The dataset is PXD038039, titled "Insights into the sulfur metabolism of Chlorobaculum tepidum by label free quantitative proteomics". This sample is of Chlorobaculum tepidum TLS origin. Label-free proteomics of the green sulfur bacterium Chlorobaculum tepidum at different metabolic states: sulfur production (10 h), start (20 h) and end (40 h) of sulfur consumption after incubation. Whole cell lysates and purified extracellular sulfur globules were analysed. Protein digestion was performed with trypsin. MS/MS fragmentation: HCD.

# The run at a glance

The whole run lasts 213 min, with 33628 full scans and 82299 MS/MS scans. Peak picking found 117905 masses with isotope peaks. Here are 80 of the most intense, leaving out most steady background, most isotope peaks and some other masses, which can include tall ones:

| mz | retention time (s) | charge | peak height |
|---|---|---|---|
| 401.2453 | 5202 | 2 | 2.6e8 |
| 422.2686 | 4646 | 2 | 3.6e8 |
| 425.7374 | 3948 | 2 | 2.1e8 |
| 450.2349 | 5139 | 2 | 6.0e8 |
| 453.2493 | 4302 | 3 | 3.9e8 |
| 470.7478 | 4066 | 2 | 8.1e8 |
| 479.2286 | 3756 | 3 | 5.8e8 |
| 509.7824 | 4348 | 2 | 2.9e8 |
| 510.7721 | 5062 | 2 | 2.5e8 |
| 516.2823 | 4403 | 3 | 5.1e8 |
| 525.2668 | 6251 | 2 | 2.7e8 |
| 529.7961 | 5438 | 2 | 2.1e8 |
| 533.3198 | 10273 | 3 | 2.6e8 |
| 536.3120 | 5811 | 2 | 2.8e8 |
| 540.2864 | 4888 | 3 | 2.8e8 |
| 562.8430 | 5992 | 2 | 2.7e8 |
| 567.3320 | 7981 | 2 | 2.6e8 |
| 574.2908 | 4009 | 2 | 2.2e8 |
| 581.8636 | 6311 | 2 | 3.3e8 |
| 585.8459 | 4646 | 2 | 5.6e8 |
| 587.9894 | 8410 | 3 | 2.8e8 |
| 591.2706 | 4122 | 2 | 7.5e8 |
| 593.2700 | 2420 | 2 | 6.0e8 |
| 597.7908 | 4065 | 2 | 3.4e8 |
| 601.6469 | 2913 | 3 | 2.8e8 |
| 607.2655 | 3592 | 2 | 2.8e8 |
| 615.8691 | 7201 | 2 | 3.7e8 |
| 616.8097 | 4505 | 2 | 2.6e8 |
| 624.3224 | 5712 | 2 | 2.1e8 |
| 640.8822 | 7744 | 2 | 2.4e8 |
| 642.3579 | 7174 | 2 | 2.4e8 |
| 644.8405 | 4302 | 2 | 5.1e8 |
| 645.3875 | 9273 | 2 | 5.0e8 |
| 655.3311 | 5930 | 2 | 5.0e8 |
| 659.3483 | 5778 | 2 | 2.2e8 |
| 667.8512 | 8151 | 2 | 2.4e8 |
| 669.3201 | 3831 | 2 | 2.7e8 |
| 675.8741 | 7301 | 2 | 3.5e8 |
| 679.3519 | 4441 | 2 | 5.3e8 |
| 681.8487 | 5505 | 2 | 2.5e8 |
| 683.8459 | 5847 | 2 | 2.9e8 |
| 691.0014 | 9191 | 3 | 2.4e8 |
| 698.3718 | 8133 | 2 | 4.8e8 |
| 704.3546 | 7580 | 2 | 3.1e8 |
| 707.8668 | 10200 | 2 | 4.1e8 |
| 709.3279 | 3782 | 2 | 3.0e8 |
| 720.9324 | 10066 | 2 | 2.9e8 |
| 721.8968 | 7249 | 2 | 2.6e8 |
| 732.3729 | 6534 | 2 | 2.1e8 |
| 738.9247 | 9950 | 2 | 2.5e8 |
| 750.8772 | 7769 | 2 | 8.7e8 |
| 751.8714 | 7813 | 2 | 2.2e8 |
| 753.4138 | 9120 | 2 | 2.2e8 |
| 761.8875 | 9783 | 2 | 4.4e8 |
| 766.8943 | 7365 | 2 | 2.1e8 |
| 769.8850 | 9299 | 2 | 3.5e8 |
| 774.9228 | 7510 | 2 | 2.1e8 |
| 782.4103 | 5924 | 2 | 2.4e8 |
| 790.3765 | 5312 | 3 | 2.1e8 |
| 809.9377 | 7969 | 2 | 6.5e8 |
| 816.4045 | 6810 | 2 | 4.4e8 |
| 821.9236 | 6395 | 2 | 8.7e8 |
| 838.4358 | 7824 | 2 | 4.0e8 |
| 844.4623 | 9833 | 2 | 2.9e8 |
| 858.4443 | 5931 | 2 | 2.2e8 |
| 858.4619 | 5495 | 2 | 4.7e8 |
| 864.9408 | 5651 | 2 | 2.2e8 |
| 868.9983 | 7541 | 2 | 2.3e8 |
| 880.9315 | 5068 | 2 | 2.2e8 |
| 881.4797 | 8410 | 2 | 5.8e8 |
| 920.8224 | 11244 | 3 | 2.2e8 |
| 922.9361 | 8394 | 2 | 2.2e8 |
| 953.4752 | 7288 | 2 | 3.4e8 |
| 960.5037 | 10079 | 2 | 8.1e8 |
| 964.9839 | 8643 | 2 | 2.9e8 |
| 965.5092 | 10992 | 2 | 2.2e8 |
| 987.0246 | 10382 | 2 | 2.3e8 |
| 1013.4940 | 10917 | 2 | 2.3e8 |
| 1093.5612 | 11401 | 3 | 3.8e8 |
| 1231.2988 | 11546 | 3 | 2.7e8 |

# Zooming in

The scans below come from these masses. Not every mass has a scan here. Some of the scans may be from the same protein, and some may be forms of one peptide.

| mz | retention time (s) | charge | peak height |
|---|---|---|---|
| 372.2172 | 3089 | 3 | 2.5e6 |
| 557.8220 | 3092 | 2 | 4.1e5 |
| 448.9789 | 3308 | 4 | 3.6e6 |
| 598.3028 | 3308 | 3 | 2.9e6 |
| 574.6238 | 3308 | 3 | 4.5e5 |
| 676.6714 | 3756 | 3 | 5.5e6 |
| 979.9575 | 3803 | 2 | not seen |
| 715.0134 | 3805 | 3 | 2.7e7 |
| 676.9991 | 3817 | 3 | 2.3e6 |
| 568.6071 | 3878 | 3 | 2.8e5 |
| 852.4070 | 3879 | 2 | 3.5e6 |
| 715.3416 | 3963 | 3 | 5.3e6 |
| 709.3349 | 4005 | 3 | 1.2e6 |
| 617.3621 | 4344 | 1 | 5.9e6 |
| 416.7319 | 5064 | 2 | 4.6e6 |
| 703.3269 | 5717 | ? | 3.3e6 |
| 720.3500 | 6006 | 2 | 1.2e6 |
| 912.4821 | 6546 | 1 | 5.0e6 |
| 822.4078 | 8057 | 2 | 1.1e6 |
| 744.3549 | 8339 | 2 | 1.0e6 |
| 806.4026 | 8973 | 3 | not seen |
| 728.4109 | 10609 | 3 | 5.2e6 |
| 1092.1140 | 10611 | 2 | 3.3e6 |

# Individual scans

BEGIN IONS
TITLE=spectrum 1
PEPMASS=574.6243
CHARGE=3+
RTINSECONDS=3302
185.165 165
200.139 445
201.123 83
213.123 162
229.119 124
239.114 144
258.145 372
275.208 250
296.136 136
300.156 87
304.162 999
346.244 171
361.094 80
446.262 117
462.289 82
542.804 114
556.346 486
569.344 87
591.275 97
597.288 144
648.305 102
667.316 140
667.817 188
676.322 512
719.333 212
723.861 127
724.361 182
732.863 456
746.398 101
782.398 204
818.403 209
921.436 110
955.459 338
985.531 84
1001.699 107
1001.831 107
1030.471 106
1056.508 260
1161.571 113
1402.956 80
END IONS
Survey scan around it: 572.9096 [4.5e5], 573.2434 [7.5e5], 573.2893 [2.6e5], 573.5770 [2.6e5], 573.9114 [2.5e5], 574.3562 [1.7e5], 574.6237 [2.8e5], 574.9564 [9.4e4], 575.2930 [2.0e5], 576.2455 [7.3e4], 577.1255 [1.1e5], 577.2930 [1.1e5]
Assigned peaks:
- y2+, 304.162
- y5+, 591.275
- y6+, 719.333
- y7+, 818.403
- y8+, 955.459
- y9+, 1056.508
- y10++, 597.288
- y12++, 676.322
- y13++, 732.863
- y14++, 782.398
- b3+, 258.145
- y12-H2O++, 667.316
- y13-H2O++, 723.861
- b10-H2O+, 985.531
- int(TH), 239.114
- int(GTH), 296.136
- y12-H2O++ isotope, 667.817
- y13-H2O++ isotope, 724.361
Peptide call: SAVIGTHTHVQTADER, confident
From: TIGR00282 family metallophosphoesterase (CT0357, Q8KFG9)

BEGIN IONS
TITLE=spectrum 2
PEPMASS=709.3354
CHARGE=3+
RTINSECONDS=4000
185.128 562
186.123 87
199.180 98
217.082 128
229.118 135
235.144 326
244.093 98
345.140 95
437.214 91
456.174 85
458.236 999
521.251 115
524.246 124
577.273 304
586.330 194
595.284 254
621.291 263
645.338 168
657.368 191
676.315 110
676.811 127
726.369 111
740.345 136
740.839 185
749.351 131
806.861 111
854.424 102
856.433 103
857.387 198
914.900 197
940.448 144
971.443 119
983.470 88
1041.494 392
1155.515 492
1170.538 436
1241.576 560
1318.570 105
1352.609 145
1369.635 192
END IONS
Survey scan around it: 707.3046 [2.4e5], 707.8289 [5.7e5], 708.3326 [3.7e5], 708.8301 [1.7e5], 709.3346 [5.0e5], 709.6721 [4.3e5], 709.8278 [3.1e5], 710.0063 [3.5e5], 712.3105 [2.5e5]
Assigned peaks:
- y4+, 458.236
- y5+, 586.330
- y6+, 657.368
- y9+, 940.448
- y10+, 1041.494
- y10++, 521.251
- y11+, 1170.538
- y12+, 1241.576
- y12++, 621.291
- y13+, 1369.635
- y14++, 749.351
- y15++, 806.861
- y16++, 857.387
- y17++, 914.900
- y18++, 971.443
- b2+, 185.128
- y13-NH3+, 1352.609
- y13-H2O++, 676.315
- y13-NH3++, 676.811
- y14-NH3++, 740.839
- b7-NH3+, 740.345
- int(DT), 217.082
- int(LD), 229.118
- int(DQ), 244.093
- int(TDQ), 345.140
Peptide call: ALLDTDQQAETN[Ammonia-loss]GEAKPARD, leaning
From: Polyribonucleotide nucleotidyltransferase (pnp, Q8KBY3), if the peptide is right

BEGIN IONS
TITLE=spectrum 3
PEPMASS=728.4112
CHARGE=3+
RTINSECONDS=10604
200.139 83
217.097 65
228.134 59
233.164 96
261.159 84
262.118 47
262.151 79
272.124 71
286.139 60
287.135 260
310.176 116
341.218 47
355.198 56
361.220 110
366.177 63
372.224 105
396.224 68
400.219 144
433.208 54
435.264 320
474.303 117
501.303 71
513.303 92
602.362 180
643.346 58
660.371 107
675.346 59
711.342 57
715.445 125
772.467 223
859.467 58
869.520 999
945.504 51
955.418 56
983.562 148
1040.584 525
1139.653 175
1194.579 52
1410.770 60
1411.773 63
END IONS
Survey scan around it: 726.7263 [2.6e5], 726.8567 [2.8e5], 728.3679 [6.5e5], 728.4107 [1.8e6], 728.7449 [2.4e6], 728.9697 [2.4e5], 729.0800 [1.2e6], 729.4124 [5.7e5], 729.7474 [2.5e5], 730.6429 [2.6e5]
Assigned peaks:
- y2+, 262.151
- y3+, 361.220
- y4+, 474.303
- y5+, 602.362
- y6+, 715.445
- y7+, 772.467
- y8+, 869.520
- y8++, 435.264
- y9+, 983.562
- y10+, 1040.584
- y11+, 1139.653
- y14+, 1410.770
- b3+, 287.135
- b4+, 400.219
- b5+, 513.303
- b6+, 660.371
- b9+, 945.504
- b6-NH3+, 643.346
- a4+, 372.224
- int(NI-CO), 200.139
- int(NI), 228.134
- int(LF-CO), 233.164
- int(LF), 261.159
- int(GDV), 272.124
- int(IGD), 286.139
- int(NIL), 341.218
- int(PGLQ), 396.224
- int(FIGD), 433.208
- y14+ isotope, 1411.773
Peptide call: TANILFIGDVVGNPGLQIVSR, confident
From: TIGR00282 family metallophosphoesterase (CT0357, Q8KFG9)

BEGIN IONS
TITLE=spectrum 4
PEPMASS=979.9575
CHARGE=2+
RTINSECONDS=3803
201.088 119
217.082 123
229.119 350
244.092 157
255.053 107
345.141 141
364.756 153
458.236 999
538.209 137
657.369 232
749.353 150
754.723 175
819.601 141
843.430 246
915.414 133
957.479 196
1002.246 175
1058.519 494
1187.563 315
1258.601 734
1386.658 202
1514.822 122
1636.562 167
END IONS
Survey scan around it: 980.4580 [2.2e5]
Assigned peaks:
- y4+, 458.236
- y6+, 657.369
- y8+, 843.430
- y9+, 957.479
- y10+, 1058.519
- y11+, 1187.563
- y12+, 1258.601
- y13+, 1386.658
- b2+, 229.119
- y14-NH3++, 749.353
- int(AE), 201.088
- int(DT), 217.082
- int(DQ), 244.092
- int(TDQ), 345.141
Peptide call: LDTDQQAETNGEAKPARD, confident
From: Polyribonucleotide nucleotidyltransferase (pnp, Q8KBY3)

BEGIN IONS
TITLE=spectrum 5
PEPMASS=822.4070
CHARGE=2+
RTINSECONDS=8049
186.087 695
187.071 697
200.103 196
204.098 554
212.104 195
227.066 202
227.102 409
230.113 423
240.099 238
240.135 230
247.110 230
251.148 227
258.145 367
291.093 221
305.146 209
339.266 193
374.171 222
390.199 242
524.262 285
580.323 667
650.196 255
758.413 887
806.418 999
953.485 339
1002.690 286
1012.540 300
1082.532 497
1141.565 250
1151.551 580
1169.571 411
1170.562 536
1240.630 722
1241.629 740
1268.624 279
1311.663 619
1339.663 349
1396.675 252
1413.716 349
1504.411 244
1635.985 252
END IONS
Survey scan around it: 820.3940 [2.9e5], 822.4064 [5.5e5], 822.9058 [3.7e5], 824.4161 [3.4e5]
Assigned peaks:
- y2+, 204.098
- y3+, 305.146
- b4+, 580.323
- b6+, 806.418
- b7+, 953.485
- b8+, 1082.532
- b9+, 1169.571
- b10+, 1268.624
- b11+, 1339.663
- y2-H2O+, 186.087
- y2-NH3+, 187.071
- b9-H2O+, 1151.551
- a9+, 1141.565
- a10+, 1240.630
- a11+, 1311.663
- int(SVA-H2O), 240.135
- int(SVA), 258.145
- int(PEF), 374.171
- a10+ isotope, 1241.629
Peptide call: RIFYPEFESVATQG, confident
From: TIGR00282 family metallophosphoesterase (CT0357, Q8KFG9)

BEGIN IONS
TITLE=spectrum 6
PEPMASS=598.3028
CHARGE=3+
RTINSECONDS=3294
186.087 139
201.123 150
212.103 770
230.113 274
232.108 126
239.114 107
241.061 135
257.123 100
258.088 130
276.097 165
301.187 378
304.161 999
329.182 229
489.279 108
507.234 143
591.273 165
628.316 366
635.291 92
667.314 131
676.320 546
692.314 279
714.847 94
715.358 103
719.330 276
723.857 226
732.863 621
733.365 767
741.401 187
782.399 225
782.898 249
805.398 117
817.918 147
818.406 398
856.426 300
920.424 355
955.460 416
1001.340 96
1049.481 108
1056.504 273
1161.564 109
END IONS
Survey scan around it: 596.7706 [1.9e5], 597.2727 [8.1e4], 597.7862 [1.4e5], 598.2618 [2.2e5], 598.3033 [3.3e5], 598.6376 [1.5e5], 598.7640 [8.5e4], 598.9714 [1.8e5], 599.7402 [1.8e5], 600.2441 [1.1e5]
Against scan 1, this peptide measures about 71.04 Da heavier. The two peak together, so the shorter may have broken off the longer in the ion source. The peaks in common include that scan's y5+, y6+, y7+, y8+, y9+, y12++, y13++ and y14++. Moved by the same mass: scan 1's b3+ to 329.182 (b4+ here).
Assigned peaks:
- y2+, 304.161
- y5+, 591.273
- y6+, 719.330
- y7+, 818.406
- y8+, 955.460
- y9+, 1056.504
- y12++, 676.320
- y13++, 732.863
- y14++, 782.399
- y15++, 817.918
- b3+, 230.113
- b4+, 329.182
- y12-H2O++, 667.314
- y13-H2O++, 723.857
- b3-H2O+, 212.103
- a4+, 301.187
- int(TH), 239.114
- y13++ isotope, 733.365
- y14++ isotope, 782.898
Peptide call: ASAVIGTHTHVQTADER, confident
From: TIGR00282 family metallophosphoesterase (CT0357, Q8KFG9)

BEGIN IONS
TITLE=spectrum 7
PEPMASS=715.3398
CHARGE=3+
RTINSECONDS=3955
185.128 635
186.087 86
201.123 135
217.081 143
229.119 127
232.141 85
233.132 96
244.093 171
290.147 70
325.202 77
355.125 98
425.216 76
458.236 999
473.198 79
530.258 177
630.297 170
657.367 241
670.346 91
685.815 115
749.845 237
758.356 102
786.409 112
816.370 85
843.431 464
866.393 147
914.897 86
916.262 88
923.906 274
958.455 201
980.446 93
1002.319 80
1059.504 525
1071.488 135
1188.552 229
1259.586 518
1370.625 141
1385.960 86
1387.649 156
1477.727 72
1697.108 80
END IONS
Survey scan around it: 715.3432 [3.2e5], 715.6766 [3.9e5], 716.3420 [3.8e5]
Relative to scan 4, the neutral mass is about 185.10 Da heavier. Shared peaks include scan 4's y4+, y6+ and y8+.
Assigned peaks:
- y2+, 290.147
- y4+, 458.236
- y6+, 657.367
- y7+, 786.409
- y8+, 843.431
- y9+, 958.455
- y10+, 1059.504
- y10++, 530.258
- y11+, 1188.552
- y12+, 1259.586
- y12++, 630.297
- y13+, 1387.649
- y14++, 758.356
- y16++, 866.393
- y17++, 923.906
- y18++, 980.446
- b2+, 185.128
- y13-NH3+, 1370.625
- y13-NH3++, 685.815
- y14-NH3++, 749.845
- y17-H2O++, 914.897
- int(LD-CO), 201.123
- int(DT), 217.081
- int(LD), 229.119
- int(DQ), 244.093
- int(TDQQ), 473.198
Peptide call: ALLDTDQQAETN[Deamidated]GEAKPARD, confident
From: Polyribonucleotide nucleotidyltransferase (pnp, Q8KBY3)

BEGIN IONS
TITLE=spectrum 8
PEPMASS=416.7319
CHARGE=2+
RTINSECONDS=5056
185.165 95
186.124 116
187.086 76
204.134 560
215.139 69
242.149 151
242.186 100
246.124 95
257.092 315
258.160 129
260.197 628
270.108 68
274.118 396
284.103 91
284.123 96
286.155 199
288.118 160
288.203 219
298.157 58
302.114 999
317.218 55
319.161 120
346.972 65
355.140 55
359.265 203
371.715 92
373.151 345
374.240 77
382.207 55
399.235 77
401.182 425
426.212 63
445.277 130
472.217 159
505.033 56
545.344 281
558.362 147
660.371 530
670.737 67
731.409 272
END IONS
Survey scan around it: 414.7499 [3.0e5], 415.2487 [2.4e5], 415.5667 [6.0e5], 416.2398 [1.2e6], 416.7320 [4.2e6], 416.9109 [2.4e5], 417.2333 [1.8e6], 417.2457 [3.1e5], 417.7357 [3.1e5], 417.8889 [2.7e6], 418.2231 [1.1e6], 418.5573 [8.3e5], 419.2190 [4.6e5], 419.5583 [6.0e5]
Assigned peaks:
- y2+, 260.197
- y3+, 359.265
- y4+, 545.344
- y5+, 660.371
- y6+, 731.409
- b3+, 288.118
- y2-H2O+, 242.186
- b3-H2O+, 270.108
- int(ADW), 373.151
- int(DWV), 401.182
- int(ADWV), 472.217
Peptide call: TADWVIK, confident
From: TIGR00282 family metallophosphoesterase (CT0357, Q8KFG9)

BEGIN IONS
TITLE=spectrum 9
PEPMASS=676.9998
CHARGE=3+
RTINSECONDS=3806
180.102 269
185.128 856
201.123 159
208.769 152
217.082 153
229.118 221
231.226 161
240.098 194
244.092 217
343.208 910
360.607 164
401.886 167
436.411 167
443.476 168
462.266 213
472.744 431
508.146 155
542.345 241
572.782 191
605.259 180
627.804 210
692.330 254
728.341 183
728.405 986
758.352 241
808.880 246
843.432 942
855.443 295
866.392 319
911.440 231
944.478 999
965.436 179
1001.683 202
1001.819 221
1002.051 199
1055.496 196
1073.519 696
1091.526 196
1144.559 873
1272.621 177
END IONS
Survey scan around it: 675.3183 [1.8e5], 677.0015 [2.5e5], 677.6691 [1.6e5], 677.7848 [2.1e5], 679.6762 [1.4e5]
Against scan 7, the neutral mass is about 115.02 Da lighter. Recurring here: scan 7's b2+. Shifted by that mass: scan 7's y4+ to 343.208 (y3+ here), y6+ to 542.345 (y5+ here), y8+ to 728.405 (y7+ here), y9+ to 843.432 (y8+ here), y10+ to 944.478 (y9+ here).
Assigned peaks:
- y3+, 343.208
- y5+, 542.345
- y7+, 728.405
- y8+, 843.432
- y9+, 944.478
- y9++, 472.744
- y10+, 1073.519
- y11+, 1144.559
- y11++, 572.782
- y12+, 1272.621
- y14++, 758.352
- y15++, 808.880
- y16++, 866.392
- b2+, 185.128
- y12-H2O++, 627.804
- y13-NH3++, 692.330
- int(LD-CO), 201.123
- int(DT), 217.082
- int(LD), 229.118
- int(DQ), 244.092
Peptide call: ALLDTDQQAETN[Deamidated]GEAKPAR, confident
From: Polyribonucleotide nucleotidyltransferase (pnp, Q8KBY3)

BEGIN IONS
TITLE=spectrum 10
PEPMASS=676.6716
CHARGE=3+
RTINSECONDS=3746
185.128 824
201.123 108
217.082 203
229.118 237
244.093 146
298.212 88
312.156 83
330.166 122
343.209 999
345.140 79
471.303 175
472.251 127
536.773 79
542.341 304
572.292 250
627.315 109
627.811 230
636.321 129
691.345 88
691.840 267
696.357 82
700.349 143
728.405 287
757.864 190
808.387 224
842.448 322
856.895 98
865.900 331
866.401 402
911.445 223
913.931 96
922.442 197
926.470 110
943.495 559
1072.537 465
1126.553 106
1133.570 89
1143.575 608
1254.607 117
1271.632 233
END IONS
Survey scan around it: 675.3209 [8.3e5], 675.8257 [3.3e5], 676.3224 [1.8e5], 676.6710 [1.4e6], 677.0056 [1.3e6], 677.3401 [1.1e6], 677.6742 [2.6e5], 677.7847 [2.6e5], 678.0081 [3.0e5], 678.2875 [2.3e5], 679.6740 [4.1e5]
Against scan 9, the neutral mass is about 0.98 Da lighter. The peaks in common include scan 9's b2+, y3+, y5+ and y7+. Moved by the same mass, divided by the ion's charge: scan 9's y8+ to 842.448, y9+ to 943.495, y9++ to 472.251, y10+ to 1072.537, y11+ to 1143.575.
Assigned peaks:
- y3+, 343.209
- y4+, 471.303
- y5+, 542.341
- y7+, 728.405
- y8+, 842.448
- y9+, 943.495
- y9++, 472.251
- y10+, 1072.537
- y10++, 536.773
- y11+, 1143.575
- y11++, 572.292
- y12+, 1271.632
- y12++, 636.321
- y13++, 700.349
- y14++, 757.864
- y15++, 808.387
- y16++, 865.900
- y17++, 922.442
- b2+, 185.128
- b3+, 298.212
- y9-NH3+, 926.470
- y11-NH3+, 1126.553
- y12-NH3+, 1254.607
- y12-H2O++, 627.315
- y12-NH3++, 627.811
- y13-H2O++, 691.345
- y13-NH3++, 691.840
- y16-H2O++, 856.895
- y17-NH3++, 913.931
- int(LD-CO), 201.123
- int(DT), 217.082
- int(LD), 229.118
- int(DQ), 244.093
- int(LDT-H2O), 312.156
- int(LDT), 330.166
- int(TDQ), 345.140
- y16++ isotope, 866.401
Peptide call: ALLDTDQQAETNGEAKPAR, confident
From: Polyribonucleotide nucleotidyltransferase (pnp, Q8KBY3)

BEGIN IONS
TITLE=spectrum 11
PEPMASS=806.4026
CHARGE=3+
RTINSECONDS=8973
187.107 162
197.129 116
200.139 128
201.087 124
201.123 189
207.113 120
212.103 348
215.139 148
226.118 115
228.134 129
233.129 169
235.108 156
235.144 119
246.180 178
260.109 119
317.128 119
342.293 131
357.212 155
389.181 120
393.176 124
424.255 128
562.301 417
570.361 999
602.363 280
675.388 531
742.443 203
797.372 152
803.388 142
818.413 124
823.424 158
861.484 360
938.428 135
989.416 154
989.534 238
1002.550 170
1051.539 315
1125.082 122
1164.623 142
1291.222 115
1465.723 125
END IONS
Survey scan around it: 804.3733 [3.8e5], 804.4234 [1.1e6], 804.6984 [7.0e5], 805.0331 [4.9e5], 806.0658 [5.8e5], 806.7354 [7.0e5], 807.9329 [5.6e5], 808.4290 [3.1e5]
Assigned peaks:
- y2+, 246.180
- y5+, 562.301
- y6+, 675.388
- y8+, 861.484
- y9+, 989.534
- b4+, 393.176
- y3-NH3+, 357.212
- b3-H2O+, 212.103
- b8-H2O+, 803.388
- int(GMQ), 317.128
- int(PYQ), 389.181
Peptide call: GTAYLTDVGMTGPYQSVIGMQVK isolated at M+1, fairly confident
From: TIGR00282 family metallophosphoesterase (CT0357, Q8KFG9)

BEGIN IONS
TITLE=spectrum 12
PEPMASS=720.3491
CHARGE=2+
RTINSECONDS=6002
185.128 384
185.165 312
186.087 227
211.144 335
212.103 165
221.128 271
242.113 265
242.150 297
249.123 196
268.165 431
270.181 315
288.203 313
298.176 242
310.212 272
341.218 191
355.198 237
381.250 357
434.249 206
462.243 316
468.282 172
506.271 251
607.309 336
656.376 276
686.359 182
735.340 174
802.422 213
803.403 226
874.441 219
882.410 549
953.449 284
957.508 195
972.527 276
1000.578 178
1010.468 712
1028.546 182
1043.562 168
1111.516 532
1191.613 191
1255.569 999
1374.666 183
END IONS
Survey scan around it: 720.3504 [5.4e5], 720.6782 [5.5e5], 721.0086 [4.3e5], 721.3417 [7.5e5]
Assigned peaks: no assignments
Peptide call: none found

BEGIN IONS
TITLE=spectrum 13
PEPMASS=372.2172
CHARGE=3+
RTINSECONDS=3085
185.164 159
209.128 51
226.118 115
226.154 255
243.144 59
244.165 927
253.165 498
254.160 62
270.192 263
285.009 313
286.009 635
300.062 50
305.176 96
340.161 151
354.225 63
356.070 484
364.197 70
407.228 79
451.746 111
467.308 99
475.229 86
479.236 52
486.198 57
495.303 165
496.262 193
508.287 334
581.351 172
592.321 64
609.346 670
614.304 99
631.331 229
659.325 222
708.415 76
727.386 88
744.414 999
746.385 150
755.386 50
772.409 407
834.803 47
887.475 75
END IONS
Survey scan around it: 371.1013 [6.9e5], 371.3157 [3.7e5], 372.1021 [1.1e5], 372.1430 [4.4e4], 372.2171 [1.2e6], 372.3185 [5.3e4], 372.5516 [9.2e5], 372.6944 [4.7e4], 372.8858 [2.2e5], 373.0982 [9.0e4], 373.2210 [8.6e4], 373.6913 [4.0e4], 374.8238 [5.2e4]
Assigned peaks:
- y2+, 244.165
- y3+, 407.228
- y6+, 746.385
- y7++, 451.746
- y8++, 508.287
- b6+, 708.415
- y2-H2O+, 226.154
- a2+, 185.164
- int(PQN), 340.161
- int(LRPQ), 495.303
- int(RPQN), 496.262
Peptide call: VLRPQNYPK, confident
From: TIGR00282 family metallophosphoesterase (CT0357, Q8KFG9)

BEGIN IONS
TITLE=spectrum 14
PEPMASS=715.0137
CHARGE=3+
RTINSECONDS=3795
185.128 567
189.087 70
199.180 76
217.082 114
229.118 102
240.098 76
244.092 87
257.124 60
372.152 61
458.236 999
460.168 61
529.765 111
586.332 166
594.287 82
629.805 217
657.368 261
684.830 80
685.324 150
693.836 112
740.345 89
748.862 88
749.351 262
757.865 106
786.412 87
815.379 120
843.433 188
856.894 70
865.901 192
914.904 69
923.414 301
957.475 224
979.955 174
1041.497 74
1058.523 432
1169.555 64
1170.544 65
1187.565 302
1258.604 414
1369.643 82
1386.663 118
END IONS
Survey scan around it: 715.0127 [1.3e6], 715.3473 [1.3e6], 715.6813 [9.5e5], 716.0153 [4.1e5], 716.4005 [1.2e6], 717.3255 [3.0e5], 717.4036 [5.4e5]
Relative to scan 7, the neutral mass is about 0.98 Da lighter. Recurring here: that scan's b2+, y4+, y6+, y7+ and y8+. Shifted by that mass, divided by the ion's charge: scan 7's y9+ to 957.475, y10+ to 1058.523, y10++ to 529.765, y11+ to 1187.565, y12+ to 1258.604.
Assigned peaks:
- y4+, 458.236
- y5+, 586.332
- y6+, 657.368
- y7+, 786.412
- y8+, 843.433
- y9+, 957.475
- y10+, 1058.523
- y10++, 529.765
- y11+, 1187.565
- y11++, 594.287
- y12+, 1258.604
- y12++, 629.805
- y13+, 1386.663
- y13++, 693.836
- y14++, 757.865
- y15++, 815.379
- y16++, 865.901
- y17++, 923.414
- y18++, 979.955
- b2+, 185.128
- y10-NH3+, 1041.497
- y11-NH3+, 1170.544
- y13-NH3+, 1369.643
- y13-H2O++, 684.830
- y13-NH3++, 685.324
- y14-H2O++, 748.862
- y14-NH3++, 749.351
- y16-H2O++, 856.894
- y17-NH3++, 914.904
- b7-NH3+, 740.345
- int(DT-CO), 189.087
- int(DT), 217.082
- int(LD), 229.118
- int(DQ), 244.092
- int(QQ), 257.124
- int(DQQ), 372.152
- int(DTDQ), 460.168
Peptide call: ALLDTDQQAETNGEAKPARD, confident
From: Polyribonucleotide nucleotidyltransferase (pnp, Q8KBY3)

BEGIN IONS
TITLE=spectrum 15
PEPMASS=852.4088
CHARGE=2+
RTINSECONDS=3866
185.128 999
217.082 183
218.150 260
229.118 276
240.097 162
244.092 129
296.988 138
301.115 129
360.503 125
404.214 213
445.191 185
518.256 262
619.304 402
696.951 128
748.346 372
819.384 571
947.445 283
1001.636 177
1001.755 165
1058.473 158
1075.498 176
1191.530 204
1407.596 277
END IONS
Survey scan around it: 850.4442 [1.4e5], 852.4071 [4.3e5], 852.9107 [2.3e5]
Compared with scan 10, the neutral mass is about 324.19 Da lighter. The peaks in common include that scan's b2+. Shifted by that mass: that scan's y5+ to 218.150 (y2+ here), y7+ to 404.214 (y4+ here), y8+ to 518.256 (y5+ here), y9+ to 619.304 (y6+ here), y10+ to 748.346 (y7+ here).
Assigned peaks:
- y2+, 218.150
- y4+, 404.214
- y5+, 518.256
- y6+, 619.304
- y7+, 748.346
- y8+, 819.384
- y9+, 947.445
- y10+, 1075.498
- b2+, 185.128
- y10-NH3+, 1058.473
- int(DT), 217.082
- int(LD), 229.118
- int(DQ), 244.092
- int(NGE), 301.115
- int(LDTD), 445.191
Peptide call: ALLDTDQQAETNGEAK, confident
From: Polyribonucleotide nucleotidyltransferase (pnp, Q8KBY3)

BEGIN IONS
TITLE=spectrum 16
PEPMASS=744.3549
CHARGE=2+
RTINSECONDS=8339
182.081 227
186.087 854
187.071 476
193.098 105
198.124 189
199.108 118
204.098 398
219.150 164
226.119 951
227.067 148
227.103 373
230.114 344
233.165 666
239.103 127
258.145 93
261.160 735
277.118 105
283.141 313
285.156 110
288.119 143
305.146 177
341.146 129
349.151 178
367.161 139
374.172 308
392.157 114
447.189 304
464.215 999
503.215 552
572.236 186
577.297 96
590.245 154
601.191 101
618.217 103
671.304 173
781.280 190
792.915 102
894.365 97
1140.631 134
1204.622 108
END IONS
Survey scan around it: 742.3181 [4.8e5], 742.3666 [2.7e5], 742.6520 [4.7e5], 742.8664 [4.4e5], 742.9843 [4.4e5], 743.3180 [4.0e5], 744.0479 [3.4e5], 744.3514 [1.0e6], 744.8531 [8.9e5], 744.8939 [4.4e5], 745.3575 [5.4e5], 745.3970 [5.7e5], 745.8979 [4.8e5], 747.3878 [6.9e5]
Assigned peaks:
- y2+, 204.098
- y3+, 305.146
- b2+, 261.160
- y2-H2O+, 186.087
- y2-NH3+, 187.071
- y3-NH3+, 288.119
- a2+, 233.165
- int(SVA), 258.145
- int(PEF), 374.172
- int(PEFE), 503.215
- int(PEFES), 590.245
Peptide call: IFYPEFESVATQG, fairly confident
From: TIGR00282 family metallophosphoesterase (CT0357, Q8KFG9)

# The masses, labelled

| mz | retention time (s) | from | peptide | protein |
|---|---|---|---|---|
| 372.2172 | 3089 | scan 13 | VLRPQNYPK | TIGR00282 family metallophosphoesterase (Q8KFG9) |
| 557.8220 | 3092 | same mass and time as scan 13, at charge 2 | VLRPQNYPK | TIGR00282 family metallophosphoesterase (Q8KFG9) |
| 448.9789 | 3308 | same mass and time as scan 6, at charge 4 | ASAVIGTHTHVQTADER | TIGR00282 family metallophosphoesterase (Q8KFG9) |
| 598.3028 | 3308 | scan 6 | ASAVIGTHTHVQTADER | TIGR00282 family metallophosphoesterase (Q8KFG9) |
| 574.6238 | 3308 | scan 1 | SAVIGTHTHVQTADER | TIGR00282 family metallophosphoesterase (Q8KFG9) |
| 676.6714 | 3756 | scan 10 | ALLDTDQQAETNGEAKPAR | pnp |
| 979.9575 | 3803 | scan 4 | LDTDQQAETNGEAKPARD | pnp |
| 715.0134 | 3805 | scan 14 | ALLDTDQQAETNGEAKPARD | pnp |
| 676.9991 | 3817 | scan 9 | ALLDTDQQAETN[Deamidated]GEAKPAR | pnp |
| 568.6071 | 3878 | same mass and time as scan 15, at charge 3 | ALLDTDQQAETNGEAK | pnp |
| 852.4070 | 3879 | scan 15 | ALLDTDQQAETNGEAK | pnp |
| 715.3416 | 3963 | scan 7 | ALLDTDQQAETN[Deamidated]GEAKPARD | pnp |
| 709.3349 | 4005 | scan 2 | ALLDTDQQAETN[Ammonia-loss]GEAKPARD (uncertain) | pnp, if the peptide is right |
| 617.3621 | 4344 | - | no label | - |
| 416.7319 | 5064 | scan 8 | TADWVIK | TIGR00282 family metallophosphoesterase (Q8KFG9) |
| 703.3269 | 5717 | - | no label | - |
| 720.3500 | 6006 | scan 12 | no label | - |
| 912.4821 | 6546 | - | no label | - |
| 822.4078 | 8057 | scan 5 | RIFYPEFESVATQG | TIGR00282 family metallophosphoesterase (Q8KFG9) |
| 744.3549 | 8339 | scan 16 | IFYPEFESVATQG | TIGR00282 family metallophosphoesterase (Q8KFG9) |
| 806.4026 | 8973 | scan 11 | GTAYLTDVGMTGPYQSVIGMQVK isolated at M+1 | TIGR00282 family metallophosphoesterase (Q8KFG9) |
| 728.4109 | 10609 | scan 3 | TANILFIGDVVGNPGLQIVSR | TIGR00282 family metallophosphoesterase (Q8KFG9) |
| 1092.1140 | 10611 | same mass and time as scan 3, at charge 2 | TANILFIGDVVGNPGLQIVSR | TIGR00282 family metallophosphoesterase (Q8KFG9) |

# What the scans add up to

- Scans 1, 3, 5, 6, 8, 11, 13 and 16: 8 peptides of TIGR00282 family metallophosphoesterase (CT0357, Q8KFG9). These scans cover residues 5-25, 90-98, 137-143, 175-191, 196-218 and 260-273 of its 273 residues.
- Scans 4, 7, 9, 10, 14 and 15: 4 peptides of Polyribonucleotide nucleotidyltransferase (pnp, Q8KBY3). These scans cover residues 714-733 of its 733 residues. Scan 2 may belong here too.